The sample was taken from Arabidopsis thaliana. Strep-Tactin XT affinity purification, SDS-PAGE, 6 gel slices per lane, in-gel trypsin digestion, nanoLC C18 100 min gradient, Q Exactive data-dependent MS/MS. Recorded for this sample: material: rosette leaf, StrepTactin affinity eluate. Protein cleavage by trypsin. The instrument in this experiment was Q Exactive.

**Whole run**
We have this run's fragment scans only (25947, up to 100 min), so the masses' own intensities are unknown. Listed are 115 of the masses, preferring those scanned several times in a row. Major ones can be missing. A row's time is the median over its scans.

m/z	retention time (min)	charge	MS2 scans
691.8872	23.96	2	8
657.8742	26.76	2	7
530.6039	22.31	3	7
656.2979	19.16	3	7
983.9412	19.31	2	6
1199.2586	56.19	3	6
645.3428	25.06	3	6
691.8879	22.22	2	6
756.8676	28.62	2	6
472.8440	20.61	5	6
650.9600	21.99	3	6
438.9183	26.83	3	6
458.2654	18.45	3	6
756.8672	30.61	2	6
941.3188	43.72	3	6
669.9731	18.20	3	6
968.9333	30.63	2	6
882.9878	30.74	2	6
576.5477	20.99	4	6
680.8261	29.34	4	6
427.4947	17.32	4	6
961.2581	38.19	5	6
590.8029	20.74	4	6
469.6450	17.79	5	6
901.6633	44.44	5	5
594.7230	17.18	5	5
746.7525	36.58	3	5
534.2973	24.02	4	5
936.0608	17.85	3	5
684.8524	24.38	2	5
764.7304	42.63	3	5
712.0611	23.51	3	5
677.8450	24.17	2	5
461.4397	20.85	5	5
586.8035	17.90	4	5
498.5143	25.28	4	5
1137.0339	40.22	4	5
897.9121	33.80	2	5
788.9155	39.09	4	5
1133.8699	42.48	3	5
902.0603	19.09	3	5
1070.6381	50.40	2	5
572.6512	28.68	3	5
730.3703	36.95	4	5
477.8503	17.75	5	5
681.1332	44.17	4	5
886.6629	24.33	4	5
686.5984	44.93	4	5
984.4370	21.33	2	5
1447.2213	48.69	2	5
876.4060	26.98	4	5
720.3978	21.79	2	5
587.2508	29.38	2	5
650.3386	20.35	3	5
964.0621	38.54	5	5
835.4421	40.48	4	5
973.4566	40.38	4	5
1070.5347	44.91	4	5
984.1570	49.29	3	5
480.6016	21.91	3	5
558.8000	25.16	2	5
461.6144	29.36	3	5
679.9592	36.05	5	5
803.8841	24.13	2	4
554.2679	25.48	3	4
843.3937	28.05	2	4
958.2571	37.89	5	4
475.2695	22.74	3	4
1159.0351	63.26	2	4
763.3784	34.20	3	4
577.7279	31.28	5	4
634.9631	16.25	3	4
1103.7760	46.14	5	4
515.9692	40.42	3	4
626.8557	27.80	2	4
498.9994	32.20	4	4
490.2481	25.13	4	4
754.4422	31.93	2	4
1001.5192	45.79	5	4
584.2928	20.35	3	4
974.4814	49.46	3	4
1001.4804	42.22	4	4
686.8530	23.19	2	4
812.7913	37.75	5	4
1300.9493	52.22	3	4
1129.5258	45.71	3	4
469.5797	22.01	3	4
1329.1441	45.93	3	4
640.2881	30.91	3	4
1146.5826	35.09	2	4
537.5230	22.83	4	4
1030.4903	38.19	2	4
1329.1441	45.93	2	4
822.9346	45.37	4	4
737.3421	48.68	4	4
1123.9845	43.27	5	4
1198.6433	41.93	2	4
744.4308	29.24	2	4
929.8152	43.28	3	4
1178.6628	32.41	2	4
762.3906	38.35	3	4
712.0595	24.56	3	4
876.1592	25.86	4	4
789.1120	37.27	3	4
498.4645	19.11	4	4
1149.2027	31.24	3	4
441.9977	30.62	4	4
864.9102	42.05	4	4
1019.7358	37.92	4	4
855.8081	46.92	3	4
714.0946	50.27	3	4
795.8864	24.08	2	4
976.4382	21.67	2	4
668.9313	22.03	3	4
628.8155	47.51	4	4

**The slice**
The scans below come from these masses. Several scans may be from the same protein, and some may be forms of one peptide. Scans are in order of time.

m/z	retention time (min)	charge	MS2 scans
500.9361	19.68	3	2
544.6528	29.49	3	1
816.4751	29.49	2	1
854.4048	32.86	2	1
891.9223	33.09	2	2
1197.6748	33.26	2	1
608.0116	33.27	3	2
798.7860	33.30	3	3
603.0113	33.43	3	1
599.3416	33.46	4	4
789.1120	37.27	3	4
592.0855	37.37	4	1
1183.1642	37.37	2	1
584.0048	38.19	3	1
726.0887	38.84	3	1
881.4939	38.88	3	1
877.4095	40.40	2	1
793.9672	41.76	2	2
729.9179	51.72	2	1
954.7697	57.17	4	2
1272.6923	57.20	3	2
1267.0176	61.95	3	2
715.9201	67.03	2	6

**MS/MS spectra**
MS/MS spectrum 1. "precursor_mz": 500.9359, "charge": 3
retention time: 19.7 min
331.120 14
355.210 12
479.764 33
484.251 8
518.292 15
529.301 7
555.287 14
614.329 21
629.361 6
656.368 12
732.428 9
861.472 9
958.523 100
Suggested sequence: IASGDVPETIEGK[+57.0215]K
Reliability: very low
Alternative assignments: IASGDVPETIE[+57.0215]GKK [very low]
The doubt is over which residue is modified.
Identified fragments under the best match: 958.523 is y8, 479.764 is y8++, 518.292 is y4, 861.472 is y7, 732.428 is y6, 529.301 is y9++

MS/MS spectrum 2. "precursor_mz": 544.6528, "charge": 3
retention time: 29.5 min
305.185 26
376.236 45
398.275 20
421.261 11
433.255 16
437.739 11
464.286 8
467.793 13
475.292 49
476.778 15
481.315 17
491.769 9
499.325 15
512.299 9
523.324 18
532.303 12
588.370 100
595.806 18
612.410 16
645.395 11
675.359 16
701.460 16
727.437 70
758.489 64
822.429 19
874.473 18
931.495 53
Suggested sequence: [+57.0215]-KVITLDM[+15.9949]GLLVAGTK
Reliability: low
Alternative assignments: K[+57.0215]VITLDM[+15.9949]GLLVAGTK [very low]
The doubt is over which residue is modified.
Identified fragments under the best match: 588.370 is y6, 727.437 is b6, 758.489 is y8, 931.495 is b8, 475.292 is y5, 305.185 is y3, 398.275 is b3, 523.324 is precursor-CH4SO+++, 874.473 is b7, 481.315 is b4-H2O, 701.460 is y7, 612.410 is b5, 499.325 is b4, 437.739 is b7++

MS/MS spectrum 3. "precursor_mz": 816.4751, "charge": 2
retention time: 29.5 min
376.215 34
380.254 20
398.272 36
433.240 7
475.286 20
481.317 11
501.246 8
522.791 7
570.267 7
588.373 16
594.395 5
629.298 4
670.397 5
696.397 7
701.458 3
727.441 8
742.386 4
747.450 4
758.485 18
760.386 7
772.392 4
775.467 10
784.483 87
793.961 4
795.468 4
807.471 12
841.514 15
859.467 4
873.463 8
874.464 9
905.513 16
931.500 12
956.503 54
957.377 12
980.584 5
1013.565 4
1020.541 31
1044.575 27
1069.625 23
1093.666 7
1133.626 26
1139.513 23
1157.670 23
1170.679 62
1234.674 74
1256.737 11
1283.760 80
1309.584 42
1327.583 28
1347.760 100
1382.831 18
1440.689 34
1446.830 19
Suggested sequence: K[+57.0215]VITLDM[+15.9949]GLLVAGTK
Reliability: low
Alternative assignments: [+57.0215]-KVITLDM[+15.9949]GLLVAGTK [very low]
The doubt is over which residue is modified.
Identified fragments under the best match: 1347.760 is y13, 1283.760 is y13-CH4SO, 1234.674 is y12, 1170.679 is y12-CH4SO, 398.272 is b3, 376.215 is y4, 1020.541 is y10, 1044.575 is b9, 1133.626 is y11, 1157.670 is b10, 1069.625 is y11-CH4SO, 475.286 is y5, 1446.830 is y14, 1382.831 is y14-CH4SO, 758.485 is y8, 588.373 is y6, 905.513 is y9, 841.514 is y9-CH4SO, 807.471 is precursor-H2O++, 931.500 is b8, 481.317 is b4-H2O, 1256.737 is b11, 874.464 is b7, 727.441 is b6, 1093.666 is b10-CH4SO, 522.791 is b9++, 594.395 is b5-H2O, 980.584 is b9-CH4SO, 701.458 is y7

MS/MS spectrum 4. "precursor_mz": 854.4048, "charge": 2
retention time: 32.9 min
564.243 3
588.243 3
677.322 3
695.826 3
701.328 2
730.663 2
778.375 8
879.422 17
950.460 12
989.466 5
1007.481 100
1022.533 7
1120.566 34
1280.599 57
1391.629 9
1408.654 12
Suggested sequence: GELQC[+57.0215]IGATTLD[-18.0106]EYR
Reliability: very low
Alternative assignments: GELQC[+57.0215]IGATTID[-18.0106]EYR [very low]; GELQC[+57.0215]IGATTLDE[-18.0106]YR [very low]
Identified fragments under the best match: 1007.481 is y9, 1280.599 is y11, 1120.566 is y10, 879.422 is y7, 950.460 is y8, 1408.654 is y12, 1391.629 is y12-NH3, 778.375 is y6, 989.466 is y9-H2O, 588.243 is b5, 564.243 is y4, 695.826 is y12-H2O++, 677.322 is y5, 701.328 is b6

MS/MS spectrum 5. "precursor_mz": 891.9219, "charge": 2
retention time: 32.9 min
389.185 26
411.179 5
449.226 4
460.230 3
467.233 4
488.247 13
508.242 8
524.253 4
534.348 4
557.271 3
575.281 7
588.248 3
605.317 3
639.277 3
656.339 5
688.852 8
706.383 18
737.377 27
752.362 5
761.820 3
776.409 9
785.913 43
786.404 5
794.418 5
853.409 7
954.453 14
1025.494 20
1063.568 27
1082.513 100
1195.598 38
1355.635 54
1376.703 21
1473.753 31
Suggested sequence: GELQC[+57.0215]IGATTLD[+57.0215]EYR
Reliability: very low
Alternative assignments: GELQC[+57.0215]IGATTID[+57.0215]EYR [very low]; GELQC[+57.0215]IGATTLDE[+57.0215]YR [very low]
Identified fragments under the best match: 1082.513 is y9, 1355.635 is y11, 1195.598 is y10, 1025.494 is y8, 954.453 is y7, 853.409 is y6, 752.362 is y5, 588.248 is b5, 639.277 is y4

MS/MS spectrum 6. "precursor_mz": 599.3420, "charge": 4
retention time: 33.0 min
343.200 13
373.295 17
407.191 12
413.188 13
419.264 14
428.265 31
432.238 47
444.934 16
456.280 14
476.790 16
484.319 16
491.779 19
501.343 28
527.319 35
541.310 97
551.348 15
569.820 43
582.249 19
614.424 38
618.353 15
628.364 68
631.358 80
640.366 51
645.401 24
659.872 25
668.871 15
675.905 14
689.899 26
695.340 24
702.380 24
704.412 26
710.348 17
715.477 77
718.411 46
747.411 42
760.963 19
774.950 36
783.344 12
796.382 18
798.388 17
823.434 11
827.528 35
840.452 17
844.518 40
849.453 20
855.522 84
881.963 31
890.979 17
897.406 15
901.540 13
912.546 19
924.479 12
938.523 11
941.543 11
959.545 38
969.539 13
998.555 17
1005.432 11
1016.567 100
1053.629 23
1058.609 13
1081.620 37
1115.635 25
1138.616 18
Suggested sequence: RFQPVKVPEPTVDE[+57.0215]TIQILK
Reliability: moderate
Alternative assignments: RFQPVKVPEPTVD[+57.0215]ETIQILK [very low]
The doubt is over which residue is modified.
Identified fragments under the best match: 1016.567 is y8, 541.310 is b9++, 855.522 is b7, 631.358 is b11-H2O++, 715.477 is y6, 628.364 is b5, 640.366 is b11++, 432.238 is b3, 747.411 is b13++, 614.424 is y5, 1081.620 is b9, 827.528 is a7, 428.265 is b7++, 881.963 is b15-H2O++, 501.343 is y4, 689.899 is b12++, 1115.635 is y9, 1053.629 is a9, 840.452 is b14++, 998.555 is y8-H2O, 890.979 is b15++, 484.319 is y4-NH3, 476.790 is b8++, 419.264 is b7-H2O++, 456.280 is internal TIQI, 901.540 is y7, 343.200 is internal TIQ

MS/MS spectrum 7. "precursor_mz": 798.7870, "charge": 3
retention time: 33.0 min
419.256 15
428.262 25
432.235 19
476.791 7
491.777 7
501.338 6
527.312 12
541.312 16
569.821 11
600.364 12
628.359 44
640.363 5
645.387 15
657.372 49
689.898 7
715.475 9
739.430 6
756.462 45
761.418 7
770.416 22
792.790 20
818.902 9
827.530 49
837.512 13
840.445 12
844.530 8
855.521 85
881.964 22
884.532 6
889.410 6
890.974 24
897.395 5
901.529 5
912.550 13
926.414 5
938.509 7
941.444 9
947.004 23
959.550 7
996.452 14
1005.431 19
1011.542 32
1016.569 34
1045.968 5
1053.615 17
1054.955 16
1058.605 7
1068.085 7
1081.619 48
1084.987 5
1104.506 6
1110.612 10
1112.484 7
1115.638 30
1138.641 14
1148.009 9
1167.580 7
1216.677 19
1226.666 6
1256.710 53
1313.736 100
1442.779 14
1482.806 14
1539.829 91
Suggested sequence: RFQPVKVPEPTVDE[+57.0215]TIQILK
Reliability: low
Alternative assignments: RFQPVKVPEPTVD[+57.0215]ETIQILK [very low]
The doubt is over which residue is modified.
Identified fragments under the best match: 1313.736 is y11, 1539.829 is y13, 855.521 is b7, 827.530 is a7, 657.372 is y11++, 1081.619 is b9, 756.462 is b6, 628.359 is b5, 1016.569 is y8, 1011.542 is b17++, 1115.638 is y9, 428.262 is b7++, 890.974 is b15++, 881.964 is b15-H2O++, 770.416 is y13++, 792.790 is precursor-H2O+++, 1216.677 is y10, 432.235 is b3, 541.312 is b9++, 419.256 is b7-H2O++, 1442.779 is y12, 837.512 is b7-H2O, 600.364 is a5, 840.445 is b14++, 1110.612 is y19-H2O++, 715.475 is y6, 476.791 is b8++, 689.898 is b12++, 761.418 is y13-H2O++, 938.509 is b16-H2O++, 1068.085 is b18++, 739.430 is b6-NH3, 501.338 is y4, 640.363 is b11++, 901.529 is y7

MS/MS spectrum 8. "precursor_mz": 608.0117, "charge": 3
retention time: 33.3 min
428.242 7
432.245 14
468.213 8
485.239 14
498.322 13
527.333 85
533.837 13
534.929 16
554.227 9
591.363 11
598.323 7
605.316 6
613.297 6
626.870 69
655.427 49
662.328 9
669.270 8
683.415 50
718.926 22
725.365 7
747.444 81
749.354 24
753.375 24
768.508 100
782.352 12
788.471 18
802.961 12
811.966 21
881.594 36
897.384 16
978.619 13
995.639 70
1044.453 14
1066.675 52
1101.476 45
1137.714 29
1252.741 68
Suggested sequence: GAAEGAIDAANILKPALAR
Reliability: very high
Identified fragments: 768.508 is y7, 527.333 is y5, 747.444 is y15++, 995.639 is y9, 626.870 is y12++, 1252.741 is y12, 1066.675 is y10, 683.415 is y13++, 655.427 is y6, 881.594 is y8, 1137.714 is y11, 718.926 is y14++, 811.966 is y16++, 533.837 is y10++, 978.619 is y9-NH3, 498.322 is y9++, 802.961 is y16-H2O++

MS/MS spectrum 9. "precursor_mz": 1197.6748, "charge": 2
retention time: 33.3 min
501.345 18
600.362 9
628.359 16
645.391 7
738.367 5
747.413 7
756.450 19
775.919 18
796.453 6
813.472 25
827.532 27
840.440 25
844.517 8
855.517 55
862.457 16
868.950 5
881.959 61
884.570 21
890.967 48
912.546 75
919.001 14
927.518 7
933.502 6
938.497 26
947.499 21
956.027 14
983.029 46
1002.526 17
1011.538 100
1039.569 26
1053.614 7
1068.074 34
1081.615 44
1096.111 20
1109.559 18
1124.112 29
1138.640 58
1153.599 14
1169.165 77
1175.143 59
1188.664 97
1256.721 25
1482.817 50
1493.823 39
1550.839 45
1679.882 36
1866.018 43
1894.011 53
Suggested sequence: RFQPVK[+57.0215]VPEPTVDETIQILK
Reliability: moderate
Identified fragments: 1011.538 is b17++, 1188.664 is precursor-H2O++, 912.546 is b7, 881.959 is b15-H2O++, 1138.640 is b9, 1894.011 is b16, 1482.817 is y13, 890.967 is b15++, 1550.839 is b13, 1866.018 is a16, 1679.882 is b14, 1068.074 is b18++, 938.497 is b16-H2O++, 813.472 is b6, 840.440 is b14++, 1256.721 is y11, 947.499 is b16++, 775.919 is b13++, 501.345 is y4, 1002.526 is b17-H2O++, 628.359 is b5, 600.362 is a5, 844.517 is y7, 796.453 is b6-NH3

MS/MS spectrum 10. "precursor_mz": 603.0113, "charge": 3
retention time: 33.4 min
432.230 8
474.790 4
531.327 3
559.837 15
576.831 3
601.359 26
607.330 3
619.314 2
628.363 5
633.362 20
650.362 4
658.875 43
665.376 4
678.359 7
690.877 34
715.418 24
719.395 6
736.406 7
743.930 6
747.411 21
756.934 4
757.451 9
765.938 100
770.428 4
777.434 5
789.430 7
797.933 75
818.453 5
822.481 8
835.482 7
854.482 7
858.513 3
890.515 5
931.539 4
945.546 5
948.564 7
Suggested sequence: VITLDM[+57.0215]GLLVAGTKYR
Reliability: very low
Alternative assignments: VITLDMGLLVAGTK[+57.0215]YR [very low]
The doubt is over which residue is modified.
Identified fragments under the best match: 797.933 is y14++, 690.877 is y12++, 747.411 is y13++, 633.362 is y11++, 789.430 is y14-NH3++, 678.359 is y6-NH3, 854.482 is y15++, 777.434 is y7-NH3, 890.515 is y8-NH3, 607.330 is y5-NH3

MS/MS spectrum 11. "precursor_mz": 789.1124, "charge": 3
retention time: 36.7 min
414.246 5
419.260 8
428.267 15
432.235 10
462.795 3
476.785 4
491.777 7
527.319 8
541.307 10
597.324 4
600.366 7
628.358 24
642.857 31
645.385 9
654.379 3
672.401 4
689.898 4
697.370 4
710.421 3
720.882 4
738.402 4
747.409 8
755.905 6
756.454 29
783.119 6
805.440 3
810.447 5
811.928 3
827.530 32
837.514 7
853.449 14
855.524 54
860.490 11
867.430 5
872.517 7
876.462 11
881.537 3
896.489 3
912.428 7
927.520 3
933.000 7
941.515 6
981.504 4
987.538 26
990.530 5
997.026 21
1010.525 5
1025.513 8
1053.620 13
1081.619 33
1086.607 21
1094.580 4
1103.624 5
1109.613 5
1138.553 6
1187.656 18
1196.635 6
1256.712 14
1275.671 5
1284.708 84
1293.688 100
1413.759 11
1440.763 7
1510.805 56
Suggested sequence: RFQPVKVPEPTVDET[+27.9949]IQILK
Reliability: high
Identified fragments: 1284.708 is y11, 1510.805 is y13, 855.524 is b7, 1081.619 is b9, 827.530 is a7, 642.857 is y11++, 756.454 is b6, 987.538 is y8, 628.358 is b5, 1086.607 is y9, 997.026 is b17++, 1187.656 is y10, 428.267 is b7++, 1053.620 is a9, 876.462 is b15++, 860.490 is y15-H2O++, 1413.759 is y12, 432.235 is b3, 541.307 is b9++, 419.260 is b7-H2O++, 747.409 is b13++, 933.000 is b16++, 837.514 is b7-H2O, 872.517 is y7, 600.366 is a5, 755.905 is y13++, 689.898 is b12++, 738.402 is b13-H2O++, 805.440 is y14++, 811.928 is b14++

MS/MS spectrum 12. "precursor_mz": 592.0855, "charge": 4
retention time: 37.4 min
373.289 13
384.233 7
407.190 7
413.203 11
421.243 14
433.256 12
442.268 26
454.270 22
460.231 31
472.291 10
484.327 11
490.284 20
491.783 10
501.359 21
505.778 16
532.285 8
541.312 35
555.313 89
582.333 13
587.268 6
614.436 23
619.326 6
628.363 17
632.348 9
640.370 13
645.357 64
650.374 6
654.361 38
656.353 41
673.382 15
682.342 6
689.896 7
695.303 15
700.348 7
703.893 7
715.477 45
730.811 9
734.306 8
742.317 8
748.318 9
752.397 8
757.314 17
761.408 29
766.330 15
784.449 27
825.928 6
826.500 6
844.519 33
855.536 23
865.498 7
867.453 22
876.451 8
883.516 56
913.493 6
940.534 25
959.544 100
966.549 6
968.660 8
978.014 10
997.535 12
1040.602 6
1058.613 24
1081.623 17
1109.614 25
Suggested sequence: [+27.9949]-RFQPVKVPEPTVDETIQILK
Reliability: low
Identified fragments: 959.544 is y8, 555.313 is b9++, 645.357 is b11-H2O++, 883.516 is b7, 715.477 is y6, 656.353 is b5, 654.361 is b11++, 844.519 is y7, 460.231 is b3, 761.408 is b13++, 784.449 is b6, 442.268 is b7++, 1109.614 is b9, 1058.613 is y9, 454.270 is internal KVPE, 867.453 is b15-H2O++, 1081.623 is a9, 433.256 is b7-H2O++, 413.203 is internal PTVD, 752.397 is b13-H2O++, 876.451 is b15++, 703.893 is b12++, 865.498 is b7-H2O, 826.500 is y7-H2O, 1040.602 is y9-H2O, 825.928 is b14++

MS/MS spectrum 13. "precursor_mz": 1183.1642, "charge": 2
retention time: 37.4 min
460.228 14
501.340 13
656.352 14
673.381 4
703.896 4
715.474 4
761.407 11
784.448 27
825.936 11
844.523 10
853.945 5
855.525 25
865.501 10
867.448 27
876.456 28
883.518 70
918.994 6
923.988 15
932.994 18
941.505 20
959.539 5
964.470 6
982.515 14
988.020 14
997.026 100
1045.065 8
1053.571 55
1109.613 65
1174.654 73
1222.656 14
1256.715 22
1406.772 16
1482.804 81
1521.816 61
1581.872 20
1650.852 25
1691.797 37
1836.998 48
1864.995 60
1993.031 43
Same neutral mass as scan 11, at another charge. A modification may sit on another residue here, which would move the fragments between the two sites. Shared peaks include that scan's b15++, b16++ and b17++.
Suggested sequence: [+27.9949]-RFQPVKVPEPTVDETIQILK
Reliability: moderate
Identified fragments: 997.026 is b17++, 1482.804 is y13, 1174.654 is precursor-NH3++, 883.518 is b7, 1109.613 is b9, 1521.816 is b13, 1864.995 is b16, 1053.571 is b18++, 1836.998 is a16, 1993.031 is b17, 876.456 is b15++, 867.448 is b15-H2O++, 784.448 is b6, 855.525 is a7, 1650.852 is b14, 1256.715 is y11, 1581.872 is y14, 932.994 is b16++, 1406.772 is b12, 923.988 is b16-H2O++, 656.352 is b5, 988.020 is b17-H2O++, 460.228 is b3, 501.340 is y4, 825.936 is b14++, 761.407 is b13++, 844.523 is y7, 865.501 is b7-H2O, 1045.065 is b18-NH3++, 959.539 is y8, 703.896 is b12++, 715.474 is y6

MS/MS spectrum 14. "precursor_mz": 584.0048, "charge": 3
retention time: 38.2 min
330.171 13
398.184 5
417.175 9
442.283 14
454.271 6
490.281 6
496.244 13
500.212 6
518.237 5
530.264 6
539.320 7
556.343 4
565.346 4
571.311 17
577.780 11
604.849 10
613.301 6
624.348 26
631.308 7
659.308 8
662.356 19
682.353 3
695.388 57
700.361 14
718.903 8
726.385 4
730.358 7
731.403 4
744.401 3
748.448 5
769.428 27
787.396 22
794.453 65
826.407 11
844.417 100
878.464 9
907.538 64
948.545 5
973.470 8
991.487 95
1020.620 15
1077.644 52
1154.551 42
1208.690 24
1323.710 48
Suggested sequence: VITLDMGLLVAGTKYR
Reliability: very high
Identified fragments: 794.453 is y7, 907.538 is y8, 695.388 is y6, 1077.644 is y10, 1323.710 is y12, 769.428 is y14++, 624.348 is y5, 1208.690 is y11, 662.356 is y12++, 1020.620 is y9, 604.849 is y11++, 718.903 is y13++, 539.320 is y10++, 454.271 is y8++

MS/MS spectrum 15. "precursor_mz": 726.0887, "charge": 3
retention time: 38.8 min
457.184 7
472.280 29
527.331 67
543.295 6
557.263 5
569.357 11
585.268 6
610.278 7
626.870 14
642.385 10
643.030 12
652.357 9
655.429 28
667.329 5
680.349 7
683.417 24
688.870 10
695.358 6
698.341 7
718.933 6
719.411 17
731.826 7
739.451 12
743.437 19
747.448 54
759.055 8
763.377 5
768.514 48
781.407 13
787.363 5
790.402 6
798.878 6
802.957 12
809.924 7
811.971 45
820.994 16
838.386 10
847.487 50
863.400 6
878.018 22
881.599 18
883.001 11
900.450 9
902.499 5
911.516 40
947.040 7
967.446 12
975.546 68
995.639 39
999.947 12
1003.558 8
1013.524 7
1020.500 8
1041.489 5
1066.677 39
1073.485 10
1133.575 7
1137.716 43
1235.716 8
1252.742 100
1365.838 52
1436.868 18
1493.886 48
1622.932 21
Relative to scan 8, the neutral mass is about 354.23 Da heavier. The peaks in common include that scan's y10, y11, y12, y12++, y13++, y14++, y15++ and y16++.
Suggested sequence: LIGAGAAEGAIDAANILKPALAR
Reliability: very high
Identified fragments: 1252.742 is y12, 975.546 is y21++, 527.331 is y5, 747.448 is y15++, 1365.838 is y13, 847.487 is y17++, 1493.886 is y15, 768.514 is y7, 811.971 is y16++, 1137.716 is y11, 911.516 is y19++, 995.639 is y9, 1066.677 is y10, 655.429 is y6, 683.417 is y13++, 1622.932 is y16, 1436.868 is y14, 881.599 is y8, 626.870 is y12++, 802.957 is y16-H2O++, 569.357 is y11++, 883.001 is y18++, 1235.716 is y12-NH3, 947.040 is y20++, 718.933 is y14++

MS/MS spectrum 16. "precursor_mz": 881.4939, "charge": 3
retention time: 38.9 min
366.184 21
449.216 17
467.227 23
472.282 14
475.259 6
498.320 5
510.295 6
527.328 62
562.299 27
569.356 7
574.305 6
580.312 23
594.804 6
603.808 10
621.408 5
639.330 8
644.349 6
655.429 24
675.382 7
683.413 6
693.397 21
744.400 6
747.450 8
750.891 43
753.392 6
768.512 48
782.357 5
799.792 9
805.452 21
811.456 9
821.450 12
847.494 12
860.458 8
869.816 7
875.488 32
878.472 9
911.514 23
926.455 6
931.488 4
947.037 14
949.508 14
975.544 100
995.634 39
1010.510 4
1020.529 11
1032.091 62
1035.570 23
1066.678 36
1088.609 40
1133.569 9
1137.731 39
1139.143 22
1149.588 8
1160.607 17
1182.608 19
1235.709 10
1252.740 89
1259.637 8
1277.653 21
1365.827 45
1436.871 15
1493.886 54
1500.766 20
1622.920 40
Against scan 15, the neutral mass is about 466.22 Da heavier. Shared peaks include that scan's y14, y15, y15++, y16, y17++, y19++, y20++ and y21++.
Suggested sequence: EVHTLIGAGAAEGAIDAANILKPALAR
Reliability: very high
Identified fragments: 975.544 is y21++, 1252.740 is y12, 1032.091 is y22++, 527.328 is y5, 1493.886 is y15, 768.512 is y7, 1365.827 is y13, 1088.609 is y23++, 1622.920 is y16, 995.634 is y9, 1137.731 is y11, 1066.678 is y10, 875.488 is precursor-H2O+++, 562.299 is b5-H2O, 655.429 is y6, 580.312 is b5, 467.227 is b4, 911.514 is y19++, 1139.143 is y24++, 1277.653 is b14, 693.397 is b6, 805.452 is y25+++, 366.184 is b3, 449.216 is b4-H2O, 1436.871 is y14, 947.037 is y20++, 949.508 is b10, 847.494 is y17++, 821.450 is b8, 1020.529 is b11, 1235.709 is y12-NH3, 603.808 is b13++, 878.472 is b9, 1259.637 is b14-H2O, 860.458 is b9-H2O, 747.450 is y15++, 639.330 is b14++, 1149.588 is b12, 569.356 is y11++, 675.382 is b6-H2O, 475.259 is b10++, 683.413 is y13++, 510.295 is y5-NH3, 594.804 is b13-H2O++, 753.392 is b16++, 498.320 is y9++, 931.488 is b10-H2O

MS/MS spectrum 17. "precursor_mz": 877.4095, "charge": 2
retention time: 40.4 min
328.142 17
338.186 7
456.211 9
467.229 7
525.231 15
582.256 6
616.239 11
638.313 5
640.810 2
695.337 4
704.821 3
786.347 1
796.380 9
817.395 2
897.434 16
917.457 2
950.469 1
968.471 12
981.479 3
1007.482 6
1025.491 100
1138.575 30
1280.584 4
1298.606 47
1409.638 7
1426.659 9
Suggested sequence: [+27.9949]-GELQC[+57.0215]IGATTLDEYR
Reliability: low
Alternative assignments: [+27.9949]-GELQC[+57.0215]IGATTIDEYR [low]
These differ only by I and L, which have the same mass.
Identified fragments under the best match: 1025.491 is y9, 1298.606 is y11, 1138.575 is y10, 897.434 is y7, 968.471 is y8, 616.239 is b5, 456.211 is b4, 1426.659 is y12, 796.380 is y6, 467.229 is y3, 338.186 is y2, 1409.638 is y12-NH3, 1007.482 is y9-H2O, 582.256 is y4, 695.337 is y5, 1280.584 is y11-H2O, 640.810 is y11-H2O++, 950.469 is y8-H2O, 786.347 is b7

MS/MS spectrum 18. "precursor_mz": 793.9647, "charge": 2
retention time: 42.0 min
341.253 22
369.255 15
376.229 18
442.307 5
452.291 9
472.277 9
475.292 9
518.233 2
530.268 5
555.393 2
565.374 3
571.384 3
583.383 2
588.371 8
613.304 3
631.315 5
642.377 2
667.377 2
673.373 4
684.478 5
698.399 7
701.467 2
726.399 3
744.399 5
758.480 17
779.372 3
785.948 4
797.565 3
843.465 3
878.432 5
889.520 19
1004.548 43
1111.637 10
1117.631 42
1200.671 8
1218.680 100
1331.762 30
Suggested sequence: K[+27.9949]VITLDMGLLVAGTK
Reliability: low
Alternative assignments: [+27.9949]-KVITLDMGLLVAGTK [very low]
The doubt is over which residue is modified.
Identified fragments under the best match: 1218.680 is y12, 1004.548 is y10, 1117.631 is y11, 1331.762 is y13, 341.253 is a3, 889.520 is y9, 758.480 is y8, 369.255 is b3, 475.292 is y5, 452.291 is b4-H2O, 588.371 is y6, 1200.671 is y12-H2O, 565.374 is b5-H2O, 583.383 is b5

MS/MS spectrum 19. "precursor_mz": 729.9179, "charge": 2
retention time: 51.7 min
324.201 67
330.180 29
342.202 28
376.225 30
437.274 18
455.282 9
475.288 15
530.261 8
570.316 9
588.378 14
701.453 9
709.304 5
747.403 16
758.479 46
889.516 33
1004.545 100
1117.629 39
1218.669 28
Suggested sequence: [+27.9949]-VITLDMGLLVAGTK
Reliability: high
Identified fragments: 1004.545 is y10, 758.479 is y8, 1117.629 is y11, 889.516 is y9, 376.225 is y4, 1218.669 is y12, 342.202 is b3, 437.274 is b4-H2O, 475.288 is y5, 588.378 is y6, 701.453 is y7, 570.316 is b5, 455.282 is b4

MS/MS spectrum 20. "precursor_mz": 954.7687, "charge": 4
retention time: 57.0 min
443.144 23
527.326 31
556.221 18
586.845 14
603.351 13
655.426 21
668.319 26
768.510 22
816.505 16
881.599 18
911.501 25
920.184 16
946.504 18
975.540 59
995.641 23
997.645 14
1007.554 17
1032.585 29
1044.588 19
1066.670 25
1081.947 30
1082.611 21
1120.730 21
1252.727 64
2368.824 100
Relative to scan 16, the neutral mass is about 1173.59 Da heavier. Shared peaks include scan 16's y5, y6, y7, y9, y10, y12, y19++ and y21++.
Suggested sequence: QSDEIILFIDEVHTLIGAGAAEGAIDAANILKPALAR
Reliability: high
Identified fragments: 1252.727 is y12, 975.540 is y21++, 527.326 is y5, 1081.947 is y32+++, 668.319 is b6-H2O, 1066.670 is y10, 911.501 is y19++, 995.641 is y9, 443.144 is b4-NH3, 768.510 is y7, 655.426 is y6, 556.221 is b5-NH3, 881.599 is y8, 946.504 is b8

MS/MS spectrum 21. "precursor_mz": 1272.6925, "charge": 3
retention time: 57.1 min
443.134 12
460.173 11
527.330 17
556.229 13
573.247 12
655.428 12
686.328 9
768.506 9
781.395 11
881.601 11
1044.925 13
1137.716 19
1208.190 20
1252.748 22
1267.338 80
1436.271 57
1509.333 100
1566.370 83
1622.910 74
Same neutral mass as scan 20, at another charge and at about the same time. Shared peaks include scan 20's y5, y6, y7, y8 and y12.
Suggested sequence: QSDEIILFIDEVHTLIGAGAAEGAIDAANILKPALAR
Reliability: high
Identified fragments: 1509.333 is y30++, 1622.910 is y16, 1252.748 is y12, 1137.716 is y11, 527.330 is y5, 556.229 is b5-NH3, 443.134 is b4-NH3, 655.428 is y6, 573.247 is b5, 460.173 is b4, 881.601 is y8, 781.395 is b7-H2O, 686.328 is b6, 768.506 is y7

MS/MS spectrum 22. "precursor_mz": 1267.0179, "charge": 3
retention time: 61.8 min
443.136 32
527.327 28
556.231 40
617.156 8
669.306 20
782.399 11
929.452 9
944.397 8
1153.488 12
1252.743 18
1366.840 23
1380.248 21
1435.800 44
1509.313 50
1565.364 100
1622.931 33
Against scan 21, the neutral mass is about 17.02 Da lighter. The peaks in common include that scan's y5, y12, y16 and y30++. Moved by the same mass: scan 21's b5 to 556.231, b6 to 669.306.
Suggested sequence: [-17.0265]-QSDEIILFIDEVHTLIGAGAAEGAIDAANILKPALAR
Reliability: low
Identified fragments: 1509.313 is y30++, 1435.800 is y29++, 556.231 is b5, 1622.931 is y16, 443.136 is b4, 527.327 is y5, 669.306 is b6, 1252.743 is y12, 782.399 is b7, 929.452 is b8

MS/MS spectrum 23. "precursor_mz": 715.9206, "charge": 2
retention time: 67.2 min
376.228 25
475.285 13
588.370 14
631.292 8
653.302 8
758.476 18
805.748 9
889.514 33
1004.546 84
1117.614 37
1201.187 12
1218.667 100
Against scan 19, this peptide measures about 27.99 Da lighter. The peaks in common include that scan's y5, y6, y8, y9, y10, y11 and y12.
Suggested sequence: VITLDMGLLVAGTK
Reliability: very high
Identified fragments: 1218.667 is y12, 1004.546 is y10, 1117.614 is y11, 889.514 is y9, 758.476 is y8, 588.370 is y6, 475.285 is y5

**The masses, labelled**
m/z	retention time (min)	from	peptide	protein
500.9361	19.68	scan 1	IASGDVPETIEGK[+57.0215]K (only a guess)	CLPC1, if the peptide is right
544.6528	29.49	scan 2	[+57.0215]-KVITLDM[+15.9949]GLLVAGTK (only a guess)	CLPC1, if the peptide is right
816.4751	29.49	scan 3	K[+57.0215]VITLDM[+15.9949]GLLVAGTK (site uncertain)	CLPC1
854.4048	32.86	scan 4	GELQC[+57.0215]IGATTLD[-18.0106]EYR (site uncertain)	CLPC1 (or a close relative)
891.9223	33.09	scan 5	GELQC[+57.0215]IGATTLD[+57.0215]EYR (only a guess)	CLPC1 (or a close relative), if the peptide is right
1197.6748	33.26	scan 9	RFQPVK[+57.0215]VPEPTVDETIQILK (uncertain)	CLPC1, if the peptide is right
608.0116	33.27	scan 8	GAAEGAIDAANILKPALAR	CLPC1 (or a close relative)
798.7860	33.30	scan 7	RFQPVKVPEPTVDE[+57.0215]TIQILK (only a guess)	CLPC1, if the peptide is right
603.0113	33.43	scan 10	VITLDM[+57.0215]GLLVAGTKYR (only a guess)	CLPC1 (or a close relative), if the peptide is right
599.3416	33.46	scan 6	RFQPVKVPEPTVDE[+57.0215]TIQILK (uncertain)	CLPC1, if the peptide is right
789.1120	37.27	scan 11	RFQPVKVPEPTVDET[+27.9949]IQILK	CLPC1
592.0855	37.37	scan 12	[+27.9949]-RFQPVKVPEPTVDETIQILK (uncertain)	CLPC1, if the peptide is right
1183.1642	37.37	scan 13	[+27.9949]-RFQPVKVPEPTVDETIQILK (uncertain)	CLPC1, if the peptide is right
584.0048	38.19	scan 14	VITLDMGLLVAGTKYR	CLPC1 (or a close relative)
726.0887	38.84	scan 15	LIGAGAAEGAIDAANILKPALAR	CLPC1 (or a close relative)
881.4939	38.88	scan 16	EVHTLIGAGAAEGAIDAANILKPALAR	CLPC1 (or a close relative)
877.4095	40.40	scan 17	[+27.9949]-GELQC[+57.0215]IGATTLDEYR (I or L uncertain)	CLPC1 (or a close relative)
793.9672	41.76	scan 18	K[+27.9949]VITLDMGLLVAGTK (site uncertain)	CLPC1
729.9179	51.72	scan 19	[+27.9949]-VITLDMGLLVAGTK	CLPC1 (or a close relative)
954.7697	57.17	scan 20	QSDEIILFIDEVHTLIGAGAAEGAIDAANILKPALAR	CLPC1 (or a close relative)
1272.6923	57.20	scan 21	QSDEIILFIDEVHTLIGAGAAEGAIDAANILKPALAR	CLPC1 (or a close relative)
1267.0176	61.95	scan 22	[-17.0265]-QSDEIILFIDEVHTLIGAGAAEGAIDAANILKPALAR (uncertain)	CLPC1 (or a close relative), if the peptide is right
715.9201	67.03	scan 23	VITLDMGLLVAGTK	CLPC1 (or a close relative)

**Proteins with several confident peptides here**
- Scans 3, 4, 8, 11, 14, 15, 16, 17, 18, 19, 20, 21 and 23: 9 peptides of Chaperone protein ClpC1, chloroplastic (CLPC1, Q9FI56). These scans cover residues 332-348, 364-415 and 427-446 of its 929 residues. 7 of the peptides could also come from a close relative. Scans 1, 2, 5, 6, 7, 9, 10, 12, 13 and 22 may belong here too.